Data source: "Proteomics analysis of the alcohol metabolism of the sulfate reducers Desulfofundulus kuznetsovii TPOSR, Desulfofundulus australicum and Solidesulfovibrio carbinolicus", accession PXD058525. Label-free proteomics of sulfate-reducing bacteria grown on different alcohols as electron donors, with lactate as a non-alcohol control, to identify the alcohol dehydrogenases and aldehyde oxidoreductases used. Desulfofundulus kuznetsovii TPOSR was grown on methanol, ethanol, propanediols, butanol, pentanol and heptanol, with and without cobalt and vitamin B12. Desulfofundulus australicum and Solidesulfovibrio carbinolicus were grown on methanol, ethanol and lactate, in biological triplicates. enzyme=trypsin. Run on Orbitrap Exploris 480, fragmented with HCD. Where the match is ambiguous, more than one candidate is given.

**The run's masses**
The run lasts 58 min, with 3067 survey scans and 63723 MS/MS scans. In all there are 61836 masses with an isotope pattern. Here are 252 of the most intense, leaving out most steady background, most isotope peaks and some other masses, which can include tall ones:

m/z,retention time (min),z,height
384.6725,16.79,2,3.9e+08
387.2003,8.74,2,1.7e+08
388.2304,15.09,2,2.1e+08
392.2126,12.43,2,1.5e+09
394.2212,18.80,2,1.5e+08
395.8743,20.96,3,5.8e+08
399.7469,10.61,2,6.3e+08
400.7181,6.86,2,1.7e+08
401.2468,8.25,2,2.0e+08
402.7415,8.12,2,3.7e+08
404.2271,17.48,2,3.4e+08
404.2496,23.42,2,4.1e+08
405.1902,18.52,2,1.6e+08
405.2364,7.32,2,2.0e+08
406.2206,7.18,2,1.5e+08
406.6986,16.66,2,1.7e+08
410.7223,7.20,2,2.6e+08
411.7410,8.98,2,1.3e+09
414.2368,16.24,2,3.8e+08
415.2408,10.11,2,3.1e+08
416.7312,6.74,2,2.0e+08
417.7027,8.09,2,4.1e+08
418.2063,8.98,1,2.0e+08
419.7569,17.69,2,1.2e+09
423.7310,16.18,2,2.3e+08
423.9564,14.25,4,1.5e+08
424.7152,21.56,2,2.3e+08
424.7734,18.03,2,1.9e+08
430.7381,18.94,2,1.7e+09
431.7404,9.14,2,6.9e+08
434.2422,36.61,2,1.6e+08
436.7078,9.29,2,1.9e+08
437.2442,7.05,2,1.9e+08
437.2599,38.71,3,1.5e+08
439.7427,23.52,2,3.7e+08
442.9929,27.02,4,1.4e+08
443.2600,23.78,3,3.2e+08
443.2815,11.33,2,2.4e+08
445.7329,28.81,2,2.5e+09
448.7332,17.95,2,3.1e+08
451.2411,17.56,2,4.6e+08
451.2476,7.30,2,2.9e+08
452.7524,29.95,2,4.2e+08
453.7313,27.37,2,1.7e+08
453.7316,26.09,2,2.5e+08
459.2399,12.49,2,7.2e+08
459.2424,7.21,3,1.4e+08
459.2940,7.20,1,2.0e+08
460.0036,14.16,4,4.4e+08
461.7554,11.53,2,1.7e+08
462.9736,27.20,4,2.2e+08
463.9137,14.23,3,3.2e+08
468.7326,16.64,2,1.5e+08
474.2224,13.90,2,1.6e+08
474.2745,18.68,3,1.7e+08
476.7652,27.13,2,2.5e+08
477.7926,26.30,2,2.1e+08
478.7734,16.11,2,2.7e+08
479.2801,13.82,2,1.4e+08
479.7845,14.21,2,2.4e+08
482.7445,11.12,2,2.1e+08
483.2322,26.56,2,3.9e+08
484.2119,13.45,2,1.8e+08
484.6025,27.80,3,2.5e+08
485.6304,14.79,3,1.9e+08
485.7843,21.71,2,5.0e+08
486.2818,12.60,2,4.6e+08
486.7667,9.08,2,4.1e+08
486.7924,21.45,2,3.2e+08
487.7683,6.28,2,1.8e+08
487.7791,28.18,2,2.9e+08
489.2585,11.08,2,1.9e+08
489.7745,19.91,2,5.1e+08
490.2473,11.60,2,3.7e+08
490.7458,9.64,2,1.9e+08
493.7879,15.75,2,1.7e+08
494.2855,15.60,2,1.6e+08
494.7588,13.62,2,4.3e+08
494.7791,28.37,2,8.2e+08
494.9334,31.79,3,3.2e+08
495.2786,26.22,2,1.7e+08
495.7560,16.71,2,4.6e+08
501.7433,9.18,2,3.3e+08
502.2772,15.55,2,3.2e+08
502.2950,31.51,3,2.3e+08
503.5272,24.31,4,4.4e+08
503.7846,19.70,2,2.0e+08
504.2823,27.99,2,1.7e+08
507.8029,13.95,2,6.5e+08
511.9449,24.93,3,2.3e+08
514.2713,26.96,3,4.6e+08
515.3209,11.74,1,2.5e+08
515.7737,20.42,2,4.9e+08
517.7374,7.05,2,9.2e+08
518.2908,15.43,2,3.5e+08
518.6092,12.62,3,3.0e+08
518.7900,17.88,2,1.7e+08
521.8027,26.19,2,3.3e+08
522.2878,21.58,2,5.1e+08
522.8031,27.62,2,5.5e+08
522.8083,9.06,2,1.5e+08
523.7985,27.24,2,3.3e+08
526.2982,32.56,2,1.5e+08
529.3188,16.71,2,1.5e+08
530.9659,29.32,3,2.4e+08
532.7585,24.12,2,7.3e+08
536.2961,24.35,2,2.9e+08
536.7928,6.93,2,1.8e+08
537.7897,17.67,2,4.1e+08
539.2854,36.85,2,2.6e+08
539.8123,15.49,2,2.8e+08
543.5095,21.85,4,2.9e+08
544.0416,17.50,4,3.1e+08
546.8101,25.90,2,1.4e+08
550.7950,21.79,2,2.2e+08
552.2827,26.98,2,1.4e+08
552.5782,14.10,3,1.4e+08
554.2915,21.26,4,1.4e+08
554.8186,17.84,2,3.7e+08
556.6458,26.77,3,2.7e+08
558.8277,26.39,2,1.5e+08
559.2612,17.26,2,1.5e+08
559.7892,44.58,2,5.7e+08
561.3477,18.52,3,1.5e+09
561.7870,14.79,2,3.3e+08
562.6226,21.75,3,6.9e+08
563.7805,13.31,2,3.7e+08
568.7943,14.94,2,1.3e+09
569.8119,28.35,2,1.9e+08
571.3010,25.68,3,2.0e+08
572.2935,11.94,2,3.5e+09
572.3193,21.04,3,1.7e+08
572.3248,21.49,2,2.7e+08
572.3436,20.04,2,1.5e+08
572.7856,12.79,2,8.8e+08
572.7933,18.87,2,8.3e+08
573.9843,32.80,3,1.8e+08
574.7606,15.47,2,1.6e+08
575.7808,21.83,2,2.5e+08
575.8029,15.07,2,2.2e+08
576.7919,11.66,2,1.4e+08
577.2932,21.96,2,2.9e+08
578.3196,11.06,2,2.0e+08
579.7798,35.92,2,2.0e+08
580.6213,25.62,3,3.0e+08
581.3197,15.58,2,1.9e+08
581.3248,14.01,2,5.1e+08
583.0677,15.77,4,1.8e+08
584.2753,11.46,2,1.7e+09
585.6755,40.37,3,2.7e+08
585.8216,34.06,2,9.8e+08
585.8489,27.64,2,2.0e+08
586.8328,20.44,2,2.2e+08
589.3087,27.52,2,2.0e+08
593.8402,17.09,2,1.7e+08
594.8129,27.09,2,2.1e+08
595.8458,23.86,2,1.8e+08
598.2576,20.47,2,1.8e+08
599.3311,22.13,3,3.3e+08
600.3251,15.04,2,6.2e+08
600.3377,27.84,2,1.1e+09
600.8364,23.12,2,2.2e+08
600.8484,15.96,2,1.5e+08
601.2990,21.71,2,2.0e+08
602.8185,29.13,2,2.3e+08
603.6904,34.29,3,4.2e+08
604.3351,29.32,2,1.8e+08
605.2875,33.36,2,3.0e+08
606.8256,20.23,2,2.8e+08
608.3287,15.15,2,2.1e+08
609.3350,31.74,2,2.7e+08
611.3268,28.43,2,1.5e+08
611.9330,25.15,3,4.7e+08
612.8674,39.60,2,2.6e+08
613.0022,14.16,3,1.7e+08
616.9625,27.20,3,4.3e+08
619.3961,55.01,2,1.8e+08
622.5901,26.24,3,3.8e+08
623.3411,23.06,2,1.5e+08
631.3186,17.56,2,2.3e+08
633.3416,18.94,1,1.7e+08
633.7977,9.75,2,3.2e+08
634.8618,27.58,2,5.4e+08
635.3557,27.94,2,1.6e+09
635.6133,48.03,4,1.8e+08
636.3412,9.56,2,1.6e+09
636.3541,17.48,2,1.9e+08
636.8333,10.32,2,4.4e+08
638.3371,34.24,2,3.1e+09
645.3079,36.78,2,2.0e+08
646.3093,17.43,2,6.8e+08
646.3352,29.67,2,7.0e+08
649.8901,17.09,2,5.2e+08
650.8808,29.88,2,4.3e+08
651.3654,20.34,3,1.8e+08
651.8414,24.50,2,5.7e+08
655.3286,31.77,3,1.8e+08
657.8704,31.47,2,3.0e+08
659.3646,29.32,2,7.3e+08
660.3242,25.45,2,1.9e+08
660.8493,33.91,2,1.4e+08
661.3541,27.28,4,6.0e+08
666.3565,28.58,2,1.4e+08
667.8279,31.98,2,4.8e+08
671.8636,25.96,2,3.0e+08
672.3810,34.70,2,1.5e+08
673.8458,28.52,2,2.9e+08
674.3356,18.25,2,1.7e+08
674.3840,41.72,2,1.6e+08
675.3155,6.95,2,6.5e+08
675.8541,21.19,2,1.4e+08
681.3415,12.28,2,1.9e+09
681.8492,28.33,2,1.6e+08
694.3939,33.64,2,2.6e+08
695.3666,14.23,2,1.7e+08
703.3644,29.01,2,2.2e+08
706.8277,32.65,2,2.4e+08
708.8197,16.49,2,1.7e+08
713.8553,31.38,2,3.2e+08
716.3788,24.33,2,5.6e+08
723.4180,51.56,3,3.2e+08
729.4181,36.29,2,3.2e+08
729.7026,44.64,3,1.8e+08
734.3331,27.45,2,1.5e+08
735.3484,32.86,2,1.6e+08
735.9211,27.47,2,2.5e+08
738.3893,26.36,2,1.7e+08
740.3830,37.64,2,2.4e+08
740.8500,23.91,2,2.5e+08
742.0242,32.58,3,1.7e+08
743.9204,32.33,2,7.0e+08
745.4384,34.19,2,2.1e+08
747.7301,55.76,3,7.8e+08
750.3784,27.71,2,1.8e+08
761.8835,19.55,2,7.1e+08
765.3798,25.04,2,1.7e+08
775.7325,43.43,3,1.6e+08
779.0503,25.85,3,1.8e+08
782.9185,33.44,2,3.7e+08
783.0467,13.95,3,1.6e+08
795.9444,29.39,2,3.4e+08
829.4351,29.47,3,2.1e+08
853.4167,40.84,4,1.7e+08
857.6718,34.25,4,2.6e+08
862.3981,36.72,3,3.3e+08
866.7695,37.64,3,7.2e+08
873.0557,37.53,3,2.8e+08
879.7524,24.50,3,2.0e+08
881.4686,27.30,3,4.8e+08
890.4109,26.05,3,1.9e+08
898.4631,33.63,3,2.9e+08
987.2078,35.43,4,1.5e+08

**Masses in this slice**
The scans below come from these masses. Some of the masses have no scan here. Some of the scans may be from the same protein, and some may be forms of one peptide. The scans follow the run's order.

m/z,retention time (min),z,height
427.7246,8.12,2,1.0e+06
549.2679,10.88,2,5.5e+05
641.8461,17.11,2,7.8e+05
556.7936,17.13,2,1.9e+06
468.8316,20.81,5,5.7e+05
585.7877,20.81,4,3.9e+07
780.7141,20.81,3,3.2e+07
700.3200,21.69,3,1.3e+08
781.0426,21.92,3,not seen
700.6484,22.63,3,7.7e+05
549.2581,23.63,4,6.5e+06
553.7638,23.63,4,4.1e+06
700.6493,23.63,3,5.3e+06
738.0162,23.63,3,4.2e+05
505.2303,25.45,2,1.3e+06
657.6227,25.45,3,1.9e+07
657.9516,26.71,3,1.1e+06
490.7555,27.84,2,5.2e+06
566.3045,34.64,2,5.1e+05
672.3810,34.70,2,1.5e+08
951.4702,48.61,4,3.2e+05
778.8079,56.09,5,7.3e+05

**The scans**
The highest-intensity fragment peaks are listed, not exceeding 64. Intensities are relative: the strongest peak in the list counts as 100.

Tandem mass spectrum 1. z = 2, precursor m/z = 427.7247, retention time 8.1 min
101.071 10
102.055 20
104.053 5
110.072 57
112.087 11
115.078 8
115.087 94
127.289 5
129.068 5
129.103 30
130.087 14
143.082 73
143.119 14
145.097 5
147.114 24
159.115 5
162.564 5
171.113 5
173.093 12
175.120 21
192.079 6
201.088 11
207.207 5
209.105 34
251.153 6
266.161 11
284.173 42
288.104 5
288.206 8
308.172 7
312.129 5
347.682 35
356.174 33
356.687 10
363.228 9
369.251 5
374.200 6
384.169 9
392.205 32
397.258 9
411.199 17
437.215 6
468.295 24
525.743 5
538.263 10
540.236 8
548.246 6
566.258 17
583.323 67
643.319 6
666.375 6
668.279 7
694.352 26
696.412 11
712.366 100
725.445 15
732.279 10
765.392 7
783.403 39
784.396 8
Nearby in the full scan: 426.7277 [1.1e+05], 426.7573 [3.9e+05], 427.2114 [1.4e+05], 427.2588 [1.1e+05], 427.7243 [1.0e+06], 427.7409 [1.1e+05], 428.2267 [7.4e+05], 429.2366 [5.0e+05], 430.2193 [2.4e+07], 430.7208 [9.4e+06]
Explained peaks: y1 147.11; y2 284.17; y3 397.26; y4 468.30; y5 583.32; y6 712.37; y6^2+ 356.69; y7 783.40; y7^2+ 392.21; b2 143.08; y1-H2O 129.10; y1-NH3 130.09; y2-H2O 266.16; y6-H2O 694.35; y6-H2O^2+ 347.68; y7-H2O 765.39; a2 115.09; int AE-CO 173.09; int AE 201.09; int LH 251.15; int DALH 437.22; E immonium 102.06; H immonium 110.07
Possible peptides:
* AAEDALHK (prob. 99%)
Protein: cytochrome-c3 hydrogenase (C3Y92_13765, A0A4P6HM32, Solidesulfovibrio carbinolicus)

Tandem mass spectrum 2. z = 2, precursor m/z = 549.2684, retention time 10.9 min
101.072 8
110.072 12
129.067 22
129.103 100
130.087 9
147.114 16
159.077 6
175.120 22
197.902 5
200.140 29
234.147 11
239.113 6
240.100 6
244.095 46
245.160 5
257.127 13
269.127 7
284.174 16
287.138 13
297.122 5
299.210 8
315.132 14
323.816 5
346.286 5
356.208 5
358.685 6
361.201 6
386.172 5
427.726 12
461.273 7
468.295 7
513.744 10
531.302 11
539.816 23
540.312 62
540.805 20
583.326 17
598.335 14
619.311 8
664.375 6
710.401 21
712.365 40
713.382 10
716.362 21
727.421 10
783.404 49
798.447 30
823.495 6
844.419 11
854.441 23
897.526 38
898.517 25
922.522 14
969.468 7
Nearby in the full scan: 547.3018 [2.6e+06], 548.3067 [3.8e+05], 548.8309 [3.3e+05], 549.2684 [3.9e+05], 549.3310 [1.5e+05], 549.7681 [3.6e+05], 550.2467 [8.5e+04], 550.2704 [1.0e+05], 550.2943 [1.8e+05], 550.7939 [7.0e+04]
Compared with scan 1, this peptide measures about 243.09 Da heavier. Shared peaks include that scan's y1, y2, y4, y5, y6 and y7. Moved by the same mass, divided by the ion's charge: that scan's b2 to 386.17 (b5 here), y7^2+ to 513.74 (y10^2+ here).
Explained peaks: y1 147.11; y2 284.17; y4 468.30; y5 583.33; y6 712.37; y7 783.40; y8 854.44; y8^2+ 427.73; y9 969.47; y10^2+ 513.74; b2 129.07; b3 244.10; b4 315.13; b5 386.17; y1-H2O 129.10; y1-NH3 130.09; b4-H2O 297.12; a2 101.07; a4 287.14; H immonium 110.07
Possible peptides:
* AGDAAEDALHK (prob. 99%)
Protein: cytochrome-c3 hydrogenase (C3Y92_13765, A0A4P6HM32, Solidesulfovibrio carbinolicus)

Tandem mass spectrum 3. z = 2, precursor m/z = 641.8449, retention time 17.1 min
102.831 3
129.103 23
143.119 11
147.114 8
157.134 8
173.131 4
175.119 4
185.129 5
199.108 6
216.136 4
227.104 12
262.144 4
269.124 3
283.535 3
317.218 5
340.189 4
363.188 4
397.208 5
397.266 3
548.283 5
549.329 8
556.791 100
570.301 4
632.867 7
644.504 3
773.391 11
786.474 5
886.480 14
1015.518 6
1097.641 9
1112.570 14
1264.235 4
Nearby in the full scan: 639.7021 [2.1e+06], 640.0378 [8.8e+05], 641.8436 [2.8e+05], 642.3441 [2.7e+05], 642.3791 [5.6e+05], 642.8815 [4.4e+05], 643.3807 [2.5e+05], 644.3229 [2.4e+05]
Explained peaks: y1 147.11; y7 773.39; y8 886.48; y9 1015.52; y10 1112.57; y10^2+ 556.79; b4 397.21; y1-H2O 129.10; a2 143.12; int PE-CO 199.11; int PE 227.10; int IPE 340.19
Possible peptides:
* GIPELDSNGRPK (prob. 90%)
Protein: cytochrome-c3 hydrogenase (C3Y92_13765, A0A4P6HM32, Solidesulfovibrio carbinolicus)

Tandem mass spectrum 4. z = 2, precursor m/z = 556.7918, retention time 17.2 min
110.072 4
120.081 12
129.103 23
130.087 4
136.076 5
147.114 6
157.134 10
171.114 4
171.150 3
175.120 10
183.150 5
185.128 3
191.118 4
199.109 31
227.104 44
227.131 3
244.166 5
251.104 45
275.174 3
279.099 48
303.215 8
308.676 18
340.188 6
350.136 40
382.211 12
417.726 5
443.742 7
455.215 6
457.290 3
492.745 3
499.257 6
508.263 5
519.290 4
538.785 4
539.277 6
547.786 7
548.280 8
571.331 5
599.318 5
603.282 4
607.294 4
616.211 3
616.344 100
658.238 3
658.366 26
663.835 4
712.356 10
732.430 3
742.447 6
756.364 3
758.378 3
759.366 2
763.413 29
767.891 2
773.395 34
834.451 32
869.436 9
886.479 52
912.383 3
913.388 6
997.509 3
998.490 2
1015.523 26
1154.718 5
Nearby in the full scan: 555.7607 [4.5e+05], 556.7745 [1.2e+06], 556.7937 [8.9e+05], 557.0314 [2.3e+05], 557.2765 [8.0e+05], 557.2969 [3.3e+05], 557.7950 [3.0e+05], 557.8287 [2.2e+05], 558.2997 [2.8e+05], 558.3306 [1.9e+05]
Relative to scan 3, the neutral mass is about 170.11 Da lighter. The two peak together, so the shorter may have broken off the longer in the ion source. Shared peaks include scan 3's y1, y7, y8 and y9. Moved by the same mass: scan 3's b4 to 227.10 (b2 here).
Explained peaks: y1 147.11; y2 244.17; y4 457.29; y5 571.33; y6 658.37; y7 773.40; y8 886.48; y8^2+ 443.74; y9 1015.52; y9^2+ 508.26; b2 227.10; b3 340.19; b4 455.22; y1-H2O 129.10; y1-NH3 130.09; y7-NH3 756.36; y9-H2O 997.51; y9-NH3 998.49; y9-H2O^2+ 499.26; a2 199.11; precursor-H2O^2+ 547.79; precursor-NH3^2+ 548.28
Possible peptides:
* PELDSNGRPK (prob. 99%)
Protein: cytochrome-c3 hydrogenase (C3Y92_13765, A0A4P6HM32, Solidesulfovibrio carbinolicus)

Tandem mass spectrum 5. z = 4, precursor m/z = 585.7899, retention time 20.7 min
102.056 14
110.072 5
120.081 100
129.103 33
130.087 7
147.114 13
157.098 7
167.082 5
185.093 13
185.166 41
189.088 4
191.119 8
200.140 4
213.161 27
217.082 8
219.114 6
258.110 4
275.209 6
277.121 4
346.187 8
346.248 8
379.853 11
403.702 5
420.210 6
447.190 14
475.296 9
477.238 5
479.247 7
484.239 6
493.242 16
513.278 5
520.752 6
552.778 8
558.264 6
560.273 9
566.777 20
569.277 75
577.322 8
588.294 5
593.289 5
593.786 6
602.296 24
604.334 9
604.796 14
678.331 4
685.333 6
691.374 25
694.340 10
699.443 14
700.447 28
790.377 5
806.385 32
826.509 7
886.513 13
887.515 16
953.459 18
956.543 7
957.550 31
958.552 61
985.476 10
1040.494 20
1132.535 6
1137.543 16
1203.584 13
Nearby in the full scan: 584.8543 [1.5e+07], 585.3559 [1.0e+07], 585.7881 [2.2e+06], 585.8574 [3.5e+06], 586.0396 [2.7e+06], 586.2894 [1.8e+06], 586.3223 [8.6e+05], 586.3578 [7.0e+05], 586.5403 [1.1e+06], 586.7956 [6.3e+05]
Explained peaks: y1 147.11; y2 275.21; y3 346.25; y4 475.30; y5 604.33; y6 691.37; y6^2+ 346.19; y7 806.39; y7^2+ 403.70; y8 953.46; y8^2+ 477.24; y9 1040.49; y9^2+ 520.75; y10 1137.54; y10^2+ 569.28; y10^3+ 379.85; y11^2+ 604.80; y12^2+ 678.33; b8 985.48; b8^2+ 493.24; b9 1132.54; b9^2+ 566.78; b10 1203.58; b10^2+ 602.30; b12^2+ 694.34; y1-H2O 129.10; y1-NH3 130.09; y10-H2O^2+ 560.27; b7-NH3^2+ 420.21; b8-H2O^2+ 484.24; b9-NH3^2+ 558.26; b10-H2O^2+ 593.29; b10-NH3^2+ 593.79; b12-H2O^2+ 685.33; int PS-CO 157.10; int PS-H2O 167.08; int PS 185.09; int SE-CO 189.09; int FA-CO 191.12; int AK 200.14; int SE 217.08; int FA 219.11; int FE 277.12; int PSFD 447.19; E immonium 102.06; H immonium 110.07; F immonium 120.08
Possible peptides:
* LKHFENSEFAPSFDSEEAKK (prob. 99%)
Protein: cytochrome-c3 hydrogenase (C3Y92_13765, A0A4P6HM32, Solidesulfovibrio carbinolicus)

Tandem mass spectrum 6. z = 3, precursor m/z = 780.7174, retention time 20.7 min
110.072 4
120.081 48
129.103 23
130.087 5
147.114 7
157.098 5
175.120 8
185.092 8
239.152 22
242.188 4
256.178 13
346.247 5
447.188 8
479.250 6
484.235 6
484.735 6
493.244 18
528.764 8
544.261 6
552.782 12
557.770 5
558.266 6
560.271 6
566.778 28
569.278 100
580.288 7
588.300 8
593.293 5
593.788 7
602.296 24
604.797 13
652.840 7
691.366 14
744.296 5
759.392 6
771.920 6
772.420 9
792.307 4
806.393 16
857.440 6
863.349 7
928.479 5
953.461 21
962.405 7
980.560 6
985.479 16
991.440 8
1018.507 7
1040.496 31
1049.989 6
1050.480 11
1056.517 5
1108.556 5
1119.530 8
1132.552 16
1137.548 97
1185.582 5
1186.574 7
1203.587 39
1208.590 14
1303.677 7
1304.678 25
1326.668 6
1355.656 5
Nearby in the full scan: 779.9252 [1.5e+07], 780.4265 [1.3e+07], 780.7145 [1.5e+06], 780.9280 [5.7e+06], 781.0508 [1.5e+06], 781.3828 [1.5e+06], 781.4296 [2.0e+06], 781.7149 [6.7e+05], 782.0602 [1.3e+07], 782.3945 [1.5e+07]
The same neutral mass as scan 5, in a different charge state and at about the same time. Shared peaks include scan 5's y3, y6, y7, y8, y9, y10, y10^2+ and y11^2+.
Explained peaks: y1 147.11; y3 346.25; y6 691.37; y7 806.39; y8 953.46; y9 1040.50; y10 1137.55; y10^2+ 569.28; y11 1208.59; y11^2+ 604.80; y12 1355.66; b2 242.19; b8 985.48; b8^2+ 493.24; b9 1132.55; b9^2+ 566.78; b10 1203.59; b10^2+ 602.30; y1-H2O 129.10; y1-NH3 130.09; y10-H2O 1119.53; y10-H2O^2+ 560.27; b8-H2O^2+ 484.24; b8-NH3^2+ 484.74; b9-H2O^2+ 557.77; b9-NH3^2+ 558.27; b10-H2O 1185.58; b10-H2O^2+ 593.29; b10-NH3^2+ 593.79; int PS-CO 157.10; int PS 185.09; int PSFD 447.19; H immonium 110.07; F immonium 120.08
Possible peptides:
* LKHFENSEFAPSFDSEEAKK (prob. 99%)
Protein: cytochrome-c3 hydrogenase (C3Y92_13765, A0A4P6HM32, Solidesulfovibrio carbinolicus)

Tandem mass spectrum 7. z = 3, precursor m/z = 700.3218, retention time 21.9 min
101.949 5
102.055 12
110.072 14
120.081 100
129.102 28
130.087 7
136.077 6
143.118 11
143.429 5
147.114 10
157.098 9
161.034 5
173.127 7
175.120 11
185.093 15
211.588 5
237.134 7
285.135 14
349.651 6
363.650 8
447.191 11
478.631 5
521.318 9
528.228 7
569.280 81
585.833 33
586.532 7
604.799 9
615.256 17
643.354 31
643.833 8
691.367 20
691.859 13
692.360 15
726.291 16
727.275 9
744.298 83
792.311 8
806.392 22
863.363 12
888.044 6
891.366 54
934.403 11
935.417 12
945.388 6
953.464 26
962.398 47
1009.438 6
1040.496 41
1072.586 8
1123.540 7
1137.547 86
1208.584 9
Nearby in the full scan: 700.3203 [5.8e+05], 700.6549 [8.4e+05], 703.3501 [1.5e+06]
Against scan 6, the neutral mass is about 241.19 Da lighter. Recurring here: scan 6's y6, y7, y8, y9, y10, y10^2+, y11 and y11^2+. Moved by the same mass: that scan's b8 to 744.30 (b6 here), b9 to 891.37 (b7 here), b10 to 962.40 (b8 here).
Explained peaks: y1 147.11; y6 691.37; y7 806.39; y8 953.46; y9 1040.50; y10 1137.55; y10^2+ 569.28; y11 1208.58; y11^2+ 604.80; b2 285.14; b4 528.23; b5 615.26; b6 744.30; b7 891.37; b8 962.40; y1-H2O 129.10; y1-NH3 130.09; b6-H2O 726.29; b6-NH3 727.28; b6-H2O^2+ 363.65; b8-NH3 945.39; int PS-CO 157.10; int PS 185.09; int PSFD 447.19; E immonium 102.06; H immonium 110.07; F immonium 120.08
Possible peptides:
* HFENSEFAPSFDSEEAKK (prob. 99%)
Protein: cytochrome-c3 hydrogenase (C3Y92_13765, A0A4P6HM32, Solidesulfovibrio carbinolicus)

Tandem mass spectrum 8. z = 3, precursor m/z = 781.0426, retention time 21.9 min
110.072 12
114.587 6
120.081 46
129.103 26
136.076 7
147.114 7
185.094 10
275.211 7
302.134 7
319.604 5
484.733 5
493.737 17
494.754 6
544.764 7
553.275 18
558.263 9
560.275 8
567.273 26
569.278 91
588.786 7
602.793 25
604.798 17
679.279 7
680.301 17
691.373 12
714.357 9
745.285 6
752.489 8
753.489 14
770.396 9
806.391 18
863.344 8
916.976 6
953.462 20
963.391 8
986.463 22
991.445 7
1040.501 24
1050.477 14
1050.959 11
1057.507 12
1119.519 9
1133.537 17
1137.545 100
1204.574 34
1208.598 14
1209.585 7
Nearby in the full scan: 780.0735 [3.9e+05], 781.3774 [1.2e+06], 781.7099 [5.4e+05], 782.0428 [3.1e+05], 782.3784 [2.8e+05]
Compared with scan 5, this peptide measures about 0.98 Da heavier. The peaks in common include that scan's y2, y6, y7, y8, y9, y10, y10^2+ and y11^2+. Shifted by that mass, divided by the ion's charge: that scan's b8 to 986.46, b8^2+ to 493.74, b9^2+ to 567.27, b10 to 1204.57, b10^2+ to 602.79.
Explained peaks: y1 147.11; y2 275.21; y6 691.37; y7 806.39; y8 953.46; y9 1040.50; y10 1137.55; y10^2+ 569.28; y11 1208.60; y11^2+ 604.80; y18^2+ 1050.48; b6 770.40; b8 986.46; b8^2+ 493.74; b9 1133.54; b9^2+ 567.27; b10 1204.57; b10^2+ 602.79; y1-H2O 129.10; y10-H2O 1119.52; y10-H2O^2+ 560.28; b8-H2O^2+ 484.73; b9-H2O^2+ 558.26; int PS 185.09; H immonium 110.07; F immonium 120.08
Possible peptides:
* LKHFEN[+0.9840]SEFAPSFDSEEAKK (prob. 95%)
Protein: cytochrome-c3 hydrogenase (C3Y92_13765, A0A4P6HM32, Solidesulfovibrio carbinolicus)

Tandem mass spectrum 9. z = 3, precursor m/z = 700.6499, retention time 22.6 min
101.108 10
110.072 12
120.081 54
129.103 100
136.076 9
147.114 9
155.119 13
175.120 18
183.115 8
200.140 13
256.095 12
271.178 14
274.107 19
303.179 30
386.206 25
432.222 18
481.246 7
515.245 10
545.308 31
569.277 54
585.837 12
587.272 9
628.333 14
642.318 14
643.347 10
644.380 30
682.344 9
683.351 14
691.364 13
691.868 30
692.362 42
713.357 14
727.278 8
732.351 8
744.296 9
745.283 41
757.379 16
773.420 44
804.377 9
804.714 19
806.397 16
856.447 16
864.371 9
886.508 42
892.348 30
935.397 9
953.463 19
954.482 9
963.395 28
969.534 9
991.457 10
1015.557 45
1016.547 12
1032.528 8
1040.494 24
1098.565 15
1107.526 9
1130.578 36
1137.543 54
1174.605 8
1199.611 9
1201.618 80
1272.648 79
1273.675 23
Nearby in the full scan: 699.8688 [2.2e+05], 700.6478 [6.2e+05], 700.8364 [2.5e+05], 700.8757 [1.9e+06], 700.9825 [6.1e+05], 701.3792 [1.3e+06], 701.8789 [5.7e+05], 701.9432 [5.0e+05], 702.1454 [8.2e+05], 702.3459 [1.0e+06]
Compared with scan 7, this peptide measures about 0.98 Da heavier. Recurring here: scan 7's y1, y6, y7, y8, y9, y10 and y10^2+. Moved by the same mass: that scan's b6 to 745.28, b7 to 892.35, b8 to 963.40.
Explained peaks: y1 147.11; y6 691.36; y7 806.40; y8 953.46; y9 1040.49; y10 1137.54; y10^2+ 569.28; b6 745.28; b7 892.35; b8 963.40; y1-H2O 129.10; b6-H2O 727.28; a8 935.40; K immonium 101.11; H immonium 110.07; F immonium 120.08
Possible peptides:
* HFEN[+0.9840]SEFAPSFDSEEAKK (prob. 80%)
Protein: cytochrome-c3 hydrogenase (C3Y92_13765, A0A4P6HM32, Solidesulfovibrio carbinolicus), if the peptide is right

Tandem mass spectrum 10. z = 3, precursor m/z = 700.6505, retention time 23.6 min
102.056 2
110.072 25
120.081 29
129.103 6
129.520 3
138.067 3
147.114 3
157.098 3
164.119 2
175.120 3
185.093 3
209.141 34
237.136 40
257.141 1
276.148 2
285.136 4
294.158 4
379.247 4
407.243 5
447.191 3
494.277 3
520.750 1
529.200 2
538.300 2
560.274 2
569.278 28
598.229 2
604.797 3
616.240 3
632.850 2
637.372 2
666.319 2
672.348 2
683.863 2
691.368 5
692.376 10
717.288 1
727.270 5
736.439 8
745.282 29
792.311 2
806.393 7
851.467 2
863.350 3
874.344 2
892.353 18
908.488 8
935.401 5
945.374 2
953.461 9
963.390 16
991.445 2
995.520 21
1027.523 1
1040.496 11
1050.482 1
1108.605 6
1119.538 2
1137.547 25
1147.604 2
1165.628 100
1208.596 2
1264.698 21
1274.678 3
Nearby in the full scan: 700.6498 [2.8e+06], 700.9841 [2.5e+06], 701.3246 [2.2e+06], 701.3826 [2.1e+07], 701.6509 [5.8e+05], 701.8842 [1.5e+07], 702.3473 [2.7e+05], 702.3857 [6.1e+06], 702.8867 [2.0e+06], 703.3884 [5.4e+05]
Against scan 7, the neutral mass is about 0.99 Da heavier. Recurring here: scan 7's y6, y7, y8, y9, y10, y10^2+, y11 and y11^2+. Moved by the same mass: that scan's b5 to 616.24, b6 to 745.28, b7 to 892.35, b8 to 963.39.
Explained peaks: y1 147.11; y6 691.37; y7 806.39; y8 953.46; y9 1040.50; y9^2+ 520.75; y10 1137.55; y10^2+ 569.28; y11 1208.60; y11^2+ 604.80; b2 285.14; b5 616.24; b6 745.28; b7 892.35; b8 963.39; y1-H2O 129.10; y5-NH3^2+ 294.16; y10-H2O 1119.54; y10-H2O^2+ 560.27; b5-H2O 598.23; b6-H2O 727.27; b7-H2O 874.34; b8-H2O 945.37; a2 257.14; a6 717.29; a8 935.40; int PS-CO 157.10; int PS 185.09; int PSFD 447.19; E immonium 102.06; H immonium 110.07; F immonium 120.08
Possible peptides:
* HFEN[+0.9840]SEFAPSFDSEEAKK (prob. 95%)
Protein: cytochrome-c3 hydrogenase (C3Y92_13765, A0A4P6HM32, Solidesulfovibrio carbinolicus)

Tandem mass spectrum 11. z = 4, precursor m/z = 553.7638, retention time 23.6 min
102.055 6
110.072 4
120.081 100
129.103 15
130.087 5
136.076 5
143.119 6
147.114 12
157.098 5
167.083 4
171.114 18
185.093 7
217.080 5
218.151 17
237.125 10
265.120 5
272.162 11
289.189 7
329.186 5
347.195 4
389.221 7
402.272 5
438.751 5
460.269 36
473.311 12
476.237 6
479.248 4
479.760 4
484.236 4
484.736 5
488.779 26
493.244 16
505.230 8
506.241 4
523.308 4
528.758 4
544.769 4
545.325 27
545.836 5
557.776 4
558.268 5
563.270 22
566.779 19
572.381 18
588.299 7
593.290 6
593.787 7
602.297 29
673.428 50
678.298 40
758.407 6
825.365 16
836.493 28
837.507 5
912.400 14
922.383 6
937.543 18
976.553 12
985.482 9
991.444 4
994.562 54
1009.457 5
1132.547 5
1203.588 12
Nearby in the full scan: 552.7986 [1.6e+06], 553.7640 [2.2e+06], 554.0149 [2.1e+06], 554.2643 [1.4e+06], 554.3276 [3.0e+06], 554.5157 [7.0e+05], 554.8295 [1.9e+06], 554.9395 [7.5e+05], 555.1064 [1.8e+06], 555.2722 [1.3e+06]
Against scan 6, the neutral mass is about 128.10 Da lighter. Recurring here: scan 6's b8, b8^2+, b9, b9^2+, b10, b10^2+ and y1. Shifted by that mass: that scan's y6 to 563.27 (y5 here), y7 to 678.30 (y6 here), y8 to 825.37 (y7 here), y9 to 912.40 (y8 here), y10 to 1009.46 (y9 here).
Explained peaks: y1 147.11; y2 218.15; y3 347.20; y4 476.24; y5 563.27; y6 678.30; y7 825.37; y8 912.40; y9 1009.46; y9^2+ 505.23; b8 985.48; b8^2+ 493.24; b9 1132.55; b9^2+ 566.78; b10 1203.59; b10^2+ 602.30; y1-H2O 129.10; y1-NH3 130.09; y3-H2O 329.19; y9-H2O 991.44; b8-H2O^2+ 484.24; b9-H2O^2+ 557.78; b9-NH3^2+ 558.27; b10-H2O^2+ 593.29; b10-NH3^2+ 593.79; int PS-CO 157.10; int PS-H2O 167.08; int PS 185.09; E immonium 102.06; H immonium 110.07; F immonium 120.08
Possible peptides:
* LKHFENSEFAPSFDSEEAK (prob. 99%)
Protein: cytochrome-c3 hydrogenase (C3Y92_13765, A0A4P6HM32, Solidesulfovibrio carbinolicus)
Probable co-eluting peptide: IGTYTVALAAK (2+, m/z 554.33): b2 171.11; b3 272.16; y3 289.19; y4 402.27; y5 473.31; y6 572.38; y7 673.43; y8 836.49; y9 937.54; y10 994.56

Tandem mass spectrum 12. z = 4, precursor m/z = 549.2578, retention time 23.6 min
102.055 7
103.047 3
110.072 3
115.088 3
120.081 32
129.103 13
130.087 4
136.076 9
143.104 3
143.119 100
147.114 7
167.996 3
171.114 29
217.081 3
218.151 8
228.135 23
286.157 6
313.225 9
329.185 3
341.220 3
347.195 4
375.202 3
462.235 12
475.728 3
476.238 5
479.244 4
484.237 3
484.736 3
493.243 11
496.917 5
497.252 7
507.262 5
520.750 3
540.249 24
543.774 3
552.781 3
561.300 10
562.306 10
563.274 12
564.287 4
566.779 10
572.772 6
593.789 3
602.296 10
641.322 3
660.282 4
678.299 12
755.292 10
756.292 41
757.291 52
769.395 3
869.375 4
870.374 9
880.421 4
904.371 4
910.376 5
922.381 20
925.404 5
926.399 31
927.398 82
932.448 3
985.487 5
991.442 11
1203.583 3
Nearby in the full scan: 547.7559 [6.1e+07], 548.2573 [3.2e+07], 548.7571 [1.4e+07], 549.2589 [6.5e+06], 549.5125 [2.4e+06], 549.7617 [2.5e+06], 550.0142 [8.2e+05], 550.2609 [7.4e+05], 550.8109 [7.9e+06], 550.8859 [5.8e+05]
Compared with scan 11, this peptide measures about 18.02 Da lighter. Shared peaks include that scan's b10, b10^2+, y1, y2, y3, y4, y5 and y6. Shifted by that mass: that scan's y9 to 991.44.
Explained peaks: y1 147.11; y2 218.15; y3 347.20; y4 476.24; y5 563.27; y6 678.30; y9 991.44; b8 985.49; b8^2+ 493.24; b9^2+ 566.78; b10 1203.58; b10^2+ 602.30; y1-H2O 129.10; y1-NH3 130.09; y3-H2O 329.19; y6-H2O 660.28; b8-H2O^2+ 484.24; b10-NH3^2+ 593.79; E immonium 102.06; H immonium 110.07; F immonium 120.08; b8-H2O^2+ isotope 484.74
Possible peptides:
* LKHFENSEFAPS[-18.0106]FDSEEAK (prob. 80%)
* LKHFENSEFAPSFD[-18.0106]SEEAK (prob. 5%)
Localization is not certain.
Protein: cytochrome-c3 hydrogenase (C3Y92_13765, A0A4P6HM32, Solidesulfovibrio carbinolicus)

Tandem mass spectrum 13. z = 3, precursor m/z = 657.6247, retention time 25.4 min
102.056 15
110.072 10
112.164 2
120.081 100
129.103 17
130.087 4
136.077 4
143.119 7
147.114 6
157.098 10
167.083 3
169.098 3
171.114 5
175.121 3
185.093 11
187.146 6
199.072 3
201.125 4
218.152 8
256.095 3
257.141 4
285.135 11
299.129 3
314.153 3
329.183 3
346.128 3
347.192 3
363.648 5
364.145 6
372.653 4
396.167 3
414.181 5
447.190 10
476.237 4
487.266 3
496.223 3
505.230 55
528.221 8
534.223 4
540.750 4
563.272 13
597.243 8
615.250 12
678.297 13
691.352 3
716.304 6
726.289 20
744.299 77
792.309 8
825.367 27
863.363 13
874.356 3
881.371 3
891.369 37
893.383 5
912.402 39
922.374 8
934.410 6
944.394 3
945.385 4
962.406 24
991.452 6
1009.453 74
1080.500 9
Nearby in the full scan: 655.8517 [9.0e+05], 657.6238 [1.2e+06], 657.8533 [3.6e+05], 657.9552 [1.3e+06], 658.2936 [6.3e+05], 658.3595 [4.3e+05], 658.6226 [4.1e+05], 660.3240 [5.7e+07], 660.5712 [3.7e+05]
Compared with scan 7, the neutral mass is about 128.09 Da lighter. Recurring here: that scan's b2, b4, b5, b6, b7, b8 and y1. Shifted by that mass: scan 7's y6 to 563.27 (y5 here), y7 to 678.30 (y6 here), y8 to 825.37 (y7 here), y9 to 912.40 (y8 here), y10 to 1009.45 (y9 here).
Explained peaks: y1 147.11; y2 218.15; y3 347.19; y4 476.24; y5 563.27; y6 678.30; y7 825.37; y8 912.40; y9 1009.45; y9^2+ 505.23; y10 1080.50; y10^2+ 540.75; b2 285.14; b3 414.18; b4 528.22; b5 615.25; b6 744.30; b6^2+ 372.65; b7 891.37; b8 962.41; y1-H2O 129.10; y1-NH3 130.09; y2-NH3 201.13; y3-H2O 329.18; y9-H2O 991.45; y9-H2O^2+ 496.22; b3-H2O 396.17; b5-H2O 597.24; b5-H2O^2+ 299.13; b6-H2O 726.29; b6-H2O^2+ 363.65; b8-H2O 944.39; b8-NH3 945.39; a2 257.14; a6 716.30; a8 934.41; int PS-CO 157.10; int PS-H2O 167.08; int AP 169.10; int PS 185.09; int SEE 346.13; int PSFD 447.19; int PSFDS 534.22; E immonium 102.06; H immonium 110.07; F immonium 120.08
Possible peptides:
* HFENSEFAPSFDSEEAK (prob. 99%)
Protein: cytochrome-c3 hydrogenase (C3Y92_13765, A0A4P6HM32, Solidesulfovibrio carbinolicus)

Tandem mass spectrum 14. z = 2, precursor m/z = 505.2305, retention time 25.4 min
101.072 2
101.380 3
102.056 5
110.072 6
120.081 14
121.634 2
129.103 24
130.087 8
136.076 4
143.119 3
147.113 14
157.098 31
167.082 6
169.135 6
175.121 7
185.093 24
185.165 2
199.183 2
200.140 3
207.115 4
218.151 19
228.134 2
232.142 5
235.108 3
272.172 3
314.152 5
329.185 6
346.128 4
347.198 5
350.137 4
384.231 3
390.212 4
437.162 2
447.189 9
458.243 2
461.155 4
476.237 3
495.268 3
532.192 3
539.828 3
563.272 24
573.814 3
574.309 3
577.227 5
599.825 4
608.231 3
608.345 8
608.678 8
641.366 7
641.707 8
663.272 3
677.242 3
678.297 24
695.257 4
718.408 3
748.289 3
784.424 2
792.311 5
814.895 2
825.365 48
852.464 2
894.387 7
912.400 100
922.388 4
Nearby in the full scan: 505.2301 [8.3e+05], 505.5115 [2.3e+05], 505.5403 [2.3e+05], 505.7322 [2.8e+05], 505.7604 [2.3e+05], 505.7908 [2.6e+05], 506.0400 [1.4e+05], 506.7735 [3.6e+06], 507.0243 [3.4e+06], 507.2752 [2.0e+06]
Relative to scan 13, this peptide measures about 961.41 Da lighter. The two peak together, so the shorter may have broken off the longer in the ion source. Recurring here: that scan's y1, y2, y3, y4, y5, y6, y7 and y8.
Explained peaks: y1 147.11; y2 218.15; y3 347.20; y4 476.24; y5 563.27; y6 678.30; y7 825.37; y8 912.40; b2 185.09; b4 447.19; b6 663.27; b7 792.31; y1-H2O 129.10; y1-NH3 130.09; y2-H2O 200.14; y3-H2O 329.19; y8-H2O 894.39; b2-H2O 167.08; b3-H2O 314.15; a2 157.10; int SF-CO 207.12; int SF 235.11; int SEE 346.13; int SFD 350.14; int DSEE 461.16; E immonium 102.06; F immonium 120.08
Possible peptides:
* PSFDSEEAK (prob. 99%)
Protein: cytochrome-c3 hydrogenase (C3Y92_13765, A0A4P6HM32, Solidesulfovibrio carbinolicus)

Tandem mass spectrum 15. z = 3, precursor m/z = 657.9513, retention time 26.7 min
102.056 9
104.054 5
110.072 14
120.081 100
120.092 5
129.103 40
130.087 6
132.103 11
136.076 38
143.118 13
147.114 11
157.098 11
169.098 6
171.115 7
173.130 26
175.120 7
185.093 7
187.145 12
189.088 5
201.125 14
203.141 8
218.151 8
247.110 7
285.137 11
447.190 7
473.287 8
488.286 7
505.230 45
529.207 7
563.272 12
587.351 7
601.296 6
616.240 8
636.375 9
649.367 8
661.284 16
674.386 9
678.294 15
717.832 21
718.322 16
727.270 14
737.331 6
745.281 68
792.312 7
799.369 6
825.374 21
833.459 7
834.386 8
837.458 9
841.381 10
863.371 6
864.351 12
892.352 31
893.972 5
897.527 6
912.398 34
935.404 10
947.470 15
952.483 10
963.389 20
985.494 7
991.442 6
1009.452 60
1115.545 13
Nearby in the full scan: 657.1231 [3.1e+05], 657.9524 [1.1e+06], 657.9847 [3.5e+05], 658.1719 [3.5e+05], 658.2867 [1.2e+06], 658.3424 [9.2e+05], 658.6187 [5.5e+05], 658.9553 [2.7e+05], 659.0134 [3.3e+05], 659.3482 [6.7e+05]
Compared with scan 13, this peptide measures about 0.98 Da heavier. The peaks in common include that scan's y1, y2, y5, y6, y7, y8, y9 and y9^2+. Shifted by that mass: that scan's b4 to 529.21, b5 to 616.24, b6 to 745.28, b7 to 892.35, b8 to 963.39.
Explained peaks: y1 147.11; y2 218.15; y5 563.27; y6 678.29; y7 825.37; y8 912.40; y9 1009.45; y9^2+ 505.23; b2 285.14; b4 529.21; b5 616.24; b6 745.28; b7 892.35; b8 963.39; y1-H2O 129.10; y1-NH3 130.09; y2-NH3 201.13; y9-H2O 991.44; b6-H2O 727.27; int PS-CO 157.10; int AP 169.10; int PS 185.09; int PSFD 447.19; E immonium 102.06; H immonium 110.07; F immonium 120.08
Possible peptides:
* HFEN[+0.9840]SEFAPSFDSEEAK (prob. 95%)
Protein: cytochrome-c3 hydrogenase (C3Y92_13765, A0A4P6HM32, Solidesulfovibrio carbinolicus)

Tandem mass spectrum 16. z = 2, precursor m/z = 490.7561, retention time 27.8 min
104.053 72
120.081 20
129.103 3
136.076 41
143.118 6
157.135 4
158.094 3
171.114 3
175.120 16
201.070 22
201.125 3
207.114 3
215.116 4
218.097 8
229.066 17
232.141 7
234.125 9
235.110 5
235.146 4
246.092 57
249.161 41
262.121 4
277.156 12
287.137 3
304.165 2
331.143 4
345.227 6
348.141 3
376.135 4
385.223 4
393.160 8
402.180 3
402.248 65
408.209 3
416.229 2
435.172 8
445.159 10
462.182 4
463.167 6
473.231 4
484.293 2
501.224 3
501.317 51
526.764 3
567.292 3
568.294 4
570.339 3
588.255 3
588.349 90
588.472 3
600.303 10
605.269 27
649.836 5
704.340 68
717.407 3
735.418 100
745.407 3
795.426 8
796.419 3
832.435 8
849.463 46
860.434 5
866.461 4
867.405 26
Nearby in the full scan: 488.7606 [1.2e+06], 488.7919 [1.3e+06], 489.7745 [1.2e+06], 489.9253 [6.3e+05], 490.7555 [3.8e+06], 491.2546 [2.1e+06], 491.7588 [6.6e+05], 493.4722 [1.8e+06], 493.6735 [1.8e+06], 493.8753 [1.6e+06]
Explained peaks: y1 175.12; y2 232.14; y3 345.23; y4 402.25; y5 501.32; y6 588.35; y7 735.42; y8 849.46; b2 246.09; b3 393.16; y1-NH3 158.09; y2-NH3 215.12; y4-NH3 385.22; y5-NH3 484.29; y6-H2O 570.34; y7-H2O 717.41; y8-NH3 832.44; y8-H2O^2+ 416.23; b2-NH3 229.07; b3-NH3 376.14; b4-H2O 462.18; b4-NH3 463.17; a2 218.10; int GL-CO 143.12; int GL 171.11; int FS-CO 207.11; int NF-CO 234.13; int FS 235.11; int NF 262.12; M immonium 104.05; F immonium 120.08
Possible peptides:
* MNFSVGLGR (prob. 99%)
Protein: cytochrome-c3 hydrogenase (C3Y92_13765, A0A4P6HM32, Solidesulfovibrio carbinolicus)

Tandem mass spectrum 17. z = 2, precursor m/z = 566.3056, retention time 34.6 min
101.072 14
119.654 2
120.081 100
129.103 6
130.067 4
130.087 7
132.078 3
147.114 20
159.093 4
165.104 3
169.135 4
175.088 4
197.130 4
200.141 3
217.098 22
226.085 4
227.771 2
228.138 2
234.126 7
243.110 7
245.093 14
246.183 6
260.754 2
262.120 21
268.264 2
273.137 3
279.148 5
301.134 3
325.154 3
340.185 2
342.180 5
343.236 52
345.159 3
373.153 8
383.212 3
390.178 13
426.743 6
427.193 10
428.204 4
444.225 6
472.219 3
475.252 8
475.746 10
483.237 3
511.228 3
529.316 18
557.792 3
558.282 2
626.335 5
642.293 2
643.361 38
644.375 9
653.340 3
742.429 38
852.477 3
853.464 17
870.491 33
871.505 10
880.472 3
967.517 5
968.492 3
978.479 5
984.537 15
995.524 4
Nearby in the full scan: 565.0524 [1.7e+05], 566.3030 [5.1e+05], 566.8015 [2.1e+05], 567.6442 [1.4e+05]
Explained peaks: y1 147.11; y2 246.18; y3 343.24; y4 529.32; y5 643.36; y6 742.43; y7 870.49; y8 984.54; b2 262.12; b3 390.18; y1-H2O 129.10; y1-NH3 130.09; y5-NH3 626.34; y7-NH3 853.46; b2-NH3 245.09; b3-NH3 373.15; b4-NH3 472.22; a2 234.13; precursor-NH3^2+ 557.79; int PV-CO 169.14; int PV 197.13; int QV-CO 200.14; int QV 228.14; int NQ 243.11; int NW-CO 273.14; int NW 301.13; int NQV 342.18; int WPV 383.21; Q immonium 101.07; F immonium 120.08; W immonium 159.09
Possible peptides:
* FNQVNWPVK (prob. 99%)
Protein: cytochrome-c3 hydrogenase (C3Y92_13765, A0A4P6HM32, Solidesulfovibrio carbinolicus)

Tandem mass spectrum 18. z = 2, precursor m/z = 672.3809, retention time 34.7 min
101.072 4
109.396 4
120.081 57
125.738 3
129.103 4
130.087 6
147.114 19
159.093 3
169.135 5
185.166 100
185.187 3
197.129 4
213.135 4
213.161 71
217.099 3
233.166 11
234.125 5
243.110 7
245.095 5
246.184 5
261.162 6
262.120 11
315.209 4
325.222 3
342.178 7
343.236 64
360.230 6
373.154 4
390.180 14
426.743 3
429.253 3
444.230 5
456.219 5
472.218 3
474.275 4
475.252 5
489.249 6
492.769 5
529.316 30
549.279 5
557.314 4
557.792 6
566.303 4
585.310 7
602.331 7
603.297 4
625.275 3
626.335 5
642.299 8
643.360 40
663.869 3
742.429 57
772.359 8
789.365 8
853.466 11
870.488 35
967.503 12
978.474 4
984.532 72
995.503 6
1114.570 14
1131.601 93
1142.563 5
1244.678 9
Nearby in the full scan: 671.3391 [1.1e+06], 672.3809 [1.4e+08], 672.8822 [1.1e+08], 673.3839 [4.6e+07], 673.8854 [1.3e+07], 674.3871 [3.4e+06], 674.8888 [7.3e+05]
Relative to scan 17, the neutral mass is about 212.15 Da heavier. Recurring here: that scan's y1, y2, y3, y4, y5, y6, y7 and y8. Moved by the same mass: that scan's b2 to 474.28 (b4 here), b3 to 602.33 (b5 here).
Explained peaks: y1 147.11; y2 246.18; y3 343.24; y4 529.32; y5 643.36; y6 742.43; y7 870.49; y8 984.53; y8^2+ 492.77; y9 1131.60; y9^2+ 566.30; y10 1244.68; b2 213.16; b3 360.23; b4 474.28; b5 602.33; y1-H2O 129.10; y1-NH3 130.09; y5-NH3 626.34; y7-NH3 853.47; y8-NH3 967.50; y9-NH3 1114.57; y9-NH3^2+ 557.79; b5-NH3 585.31; a2 185.17; precursor-NH3^2+ 663.87; int PV-CO 169.14; int PV 197.13; int LF-CO 233.17; int FN-CO 234.13; int NQ 243.11; int LF 261.16; int FN 262.12; int NQV 342.18; int FNQ 390.18; int NQVN 456.22; int FNQV 489.25; Q immonium 101.07; F immonium 120.08; W immonium 159.09
Possible peptides:
* VLFNQVNWPVK (prob. 99%)
Protein: cytochrome-c3 hydrogenase (C3Y92_13765, A0A4P6HM32, Solidesulfovibrio carbinolicus)

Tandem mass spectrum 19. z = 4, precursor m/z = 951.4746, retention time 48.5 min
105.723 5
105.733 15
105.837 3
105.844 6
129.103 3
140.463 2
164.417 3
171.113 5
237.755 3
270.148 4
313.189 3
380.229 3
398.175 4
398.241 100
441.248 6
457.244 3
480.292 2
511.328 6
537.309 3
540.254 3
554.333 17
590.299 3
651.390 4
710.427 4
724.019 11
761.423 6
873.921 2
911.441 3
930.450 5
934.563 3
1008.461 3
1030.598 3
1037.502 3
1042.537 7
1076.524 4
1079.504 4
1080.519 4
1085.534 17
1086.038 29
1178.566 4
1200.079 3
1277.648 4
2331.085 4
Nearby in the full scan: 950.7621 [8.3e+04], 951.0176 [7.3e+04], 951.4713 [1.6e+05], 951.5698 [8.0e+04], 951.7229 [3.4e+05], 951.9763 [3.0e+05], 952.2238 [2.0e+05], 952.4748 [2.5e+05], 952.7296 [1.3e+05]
Explained peaks: y7 761.42; y10 1042.54; y21^2+ 1085.53; y21^3+ 724.02; b2 171.11; b10 1079.50; b11 1178.57; b12 1277.65; y1-H2O 129.10; y21-H2O^2+ 1076.52; y21^2+ isotope 1086.04
Possible peptides:
* AVESPDGFYLVVEGGLPTIDGGNWGMVSGHPMLATTK (prob. 60%)
Protein: cytochrome-c3 hydrogenase (C3Y92_13765, A0A4P6HM32, Solidesulfovibrio carbinolicus), if the peptide is right

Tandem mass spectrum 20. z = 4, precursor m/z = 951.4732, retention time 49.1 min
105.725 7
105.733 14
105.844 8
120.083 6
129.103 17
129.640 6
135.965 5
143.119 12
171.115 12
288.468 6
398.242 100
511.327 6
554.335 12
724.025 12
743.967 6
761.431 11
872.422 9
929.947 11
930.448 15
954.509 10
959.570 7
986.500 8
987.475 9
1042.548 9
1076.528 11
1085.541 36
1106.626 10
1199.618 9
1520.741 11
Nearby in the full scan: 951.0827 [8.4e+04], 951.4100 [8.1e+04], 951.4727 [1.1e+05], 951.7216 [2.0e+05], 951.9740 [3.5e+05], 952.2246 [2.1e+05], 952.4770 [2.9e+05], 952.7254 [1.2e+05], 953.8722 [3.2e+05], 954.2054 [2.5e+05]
Explained peaks: y7 761.43; y10 1042.55; y17^2+ 872.42; y18^2+ 929.95; y19^2+ 986.50; y21^2+ 1085.54; y21^3+ 724.03; b2 171.12; b15 1520.74; y1-H2O 129.10; y21-H2O^2+ 1076.53; a2 143.12; F immonium 120.08; y18^2+ isotope 930.45
Possible peptides:
* AVESPDGFYLVVEGGLPTIDGGNWGMVSGHPMLATTK (prob. 60%)
Protein: cytochrome-c3 hydrogenase (C3Y92_13765, A0A4P6HM32, Solidesulfovibrio carbinolicus), if the peptide is right

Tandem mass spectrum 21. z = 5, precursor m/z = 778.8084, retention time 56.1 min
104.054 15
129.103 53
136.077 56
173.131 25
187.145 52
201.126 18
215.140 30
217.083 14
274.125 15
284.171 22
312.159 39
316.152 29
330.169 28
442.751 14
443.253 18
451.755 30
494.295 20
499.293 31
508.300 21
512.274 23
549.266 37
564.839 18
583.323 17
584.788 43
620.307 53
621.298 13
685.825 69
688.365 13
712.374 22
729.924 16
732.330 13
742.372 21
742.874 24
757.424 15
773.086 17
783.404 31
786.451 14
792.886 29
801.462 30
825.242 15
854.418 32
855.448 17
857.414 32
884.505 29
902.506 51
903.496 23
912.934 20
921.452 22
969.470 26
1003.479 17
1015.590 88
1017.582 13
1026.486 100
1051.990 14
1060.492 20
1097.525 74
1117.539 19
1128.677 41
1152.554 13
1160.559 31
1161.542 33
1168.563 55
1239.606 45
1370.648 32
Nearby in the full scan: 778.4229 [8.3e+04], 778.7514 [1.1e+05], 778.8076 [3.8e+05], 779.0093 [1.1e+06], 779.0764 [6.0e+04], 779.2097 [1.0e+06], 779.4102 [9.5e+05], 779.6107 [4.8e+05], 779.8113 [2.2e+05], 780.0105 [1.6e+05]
Relative to scan 2, this peptide measures about 2792.48 Da heavier. The peaks in common include that scan's y2, y5, y6, y7 and y9.
Explained peaks: y2 284.17; y5 583.32; y6 712.37; y7 783.40; y9 969.47; y10 1026.49; y11 1097.53; y11^2+ 549.27; y12 1168.56; y12^2+ 584.79; y13 1239.61; y13^2+ 620.31; y14 1370.65; y14^2+ 685.83; y15^2+ 742.37; y16^2+ 792.89; y17^2+ 857.41; y18^2+ 921.45; y20^2+ 1060.49; y22^2+ 1160.56; b2 215.14; b8 902.51; b8^2+ 451.76; b9 1015.59; b9^2+ 508.30; b10 1128.68; b10^2+ 564.84; y1-H2O 129.10; y18-NH3^2+ 912.93; y20-NH3^2+ 1051.99; b8-H2O 884.51; b8-H2O^2+ 442.75; b9-H2O^2+ 499.29; a2 187.15; int SL-CO 173.13; int SL 201.13; int DT 217.08; int MAA 274.13; int LDT-H2O 312.16; int IDS 316.15; int LDT 330.17; int ILDT 443.25; M immonium 104.05; Y immonium 136.08; y15^2+ isotope 742.87
Possible peptides:
* TIKPFIDSLILDTISLDYQETIMAAAGDAAEDALHK (prob. 99%)
Protein: cytochrome-c3 hydrogenase (C3Y92_13765, A0A4P6HM32, Solidesulfovibrio carbinolicus)

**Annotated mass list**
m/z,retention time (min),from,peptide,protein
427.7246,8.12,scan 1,AAEDALHK,cytochrome-c3 hydrogenase (A0A4P6HM32)
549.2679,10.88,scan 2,AGDAAEDALHK,cytochrome-c3 hydrogenase (A0A4P6HM32)
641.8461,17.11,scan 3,GIPELDSNGRPK,cytochrome-c3 hydrogenase (A0A4P6HM32)
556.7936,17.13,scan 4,PELDSNGRPK,cytochrome-c3 hydrogenase (A0A4P6HM32)
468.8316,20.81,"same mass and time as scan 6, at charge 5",LKHFENSEFAPSFDSEEAKK,cytochrome-c3 hydrogenase (A0A4P6HM32)
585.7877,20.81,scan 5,LKHFENSEFAPSFDSEEAKK,cytochrome-c3 hydrogenase (A0A4P6HM32)
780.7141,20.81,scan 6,LKHFENSEFAPSFDSEEAKK,cytochrome-c3 hydrogenase (A0A4P6HM32)
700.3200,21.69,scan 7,HFENSEFAPSFDSEEAKK,cytochrome-c3 hydrogenase (A0A4P6HM32)
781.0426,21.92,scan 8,LKHFEN[+0.9840]SEFAPSFDSEEAKK,cytochrome-c3 hydrogenase (A0A4P6HM32)
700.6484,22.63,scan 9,HFEN[+0.9840]SEFAPSFDSEEAKK (uncertain),"cytochrome-c3 hydrogenase (A0A4P6HM32), if the peptide is right"
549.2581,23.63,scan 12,LKHFENSEFAPS[-18.0106]FDSEEAK (site uncertain),cytochrome-c3 hydrogenase (A0A4P6HM32)
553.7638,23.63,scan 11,LKHFENSEFAPSFDSEEAK,cytochrome-c3 hydrogenase (A0A4P6HM32)
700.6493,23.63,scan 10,HFEN[+0.9840]SEFAPSFDSEEAKK,cytochrome-c3 hydrogenase (A0A4P6HM32)
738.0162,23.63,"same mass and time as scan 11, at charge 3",LKHFENSEFAPSFDSEEAK,cytochrome-c3 hydrogenase (A0A4P6HM32)
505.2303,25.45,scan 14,PSFDSEEAK,cytochrome-c3 hydrogenase (A0A4P6HM32)
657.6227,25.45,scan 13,HFENSEFAPSFDSEEAK,cytochrome-c3 hydrogenase (A0A4P6HM32)
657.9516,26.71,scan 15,HFEN[+0.9840]SEFAPSFDSEEAK,cytochrome-c3 hydrogenase (A0A4P6HM32)
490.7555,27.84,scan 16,MNFSVGLGR,cytochrome-c3 hydrogenase (A0A4P6HM32)
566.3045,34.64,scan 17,FNQVNWPVK,cytochrome-c3 hydrogenase (A0A4P6HM32)
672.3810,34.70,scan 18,VLFNQVNWPVK,cytochrome-c3 hydrogenase (A0A4P6HM32)
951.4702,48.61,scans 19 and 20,AVESPDGFYLVVEGGLPTIDGGNWGMVSGHPMLATTK (uncertain),"cytochrome-c3 hydrogenase (A0A4P6HM32), if the peptide is right"
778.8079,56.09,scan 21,TIKPFIDSLILDTISLDYQETIMAAAGDAAEDALHK,cytochrome-c3 hydrogenase (A0A4P6HM32)

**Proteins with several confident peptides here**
- Scans 1, 2, 3, 4, 5, 6, 7, 8, 10, 11, 12, 13, 14, 15, 16, 17, 18 and 21: 13 peptides of cytochrome-c3 hydrogenase (C3Y92_13765, A0A4P6HM32, Solidesulfovibrio carbinolicus). These scans cover residues 1-9, 77-112, 215-226, 240-259 and 280-290 of its 314 residues. Scans 9, 19 and 20 may belong here too.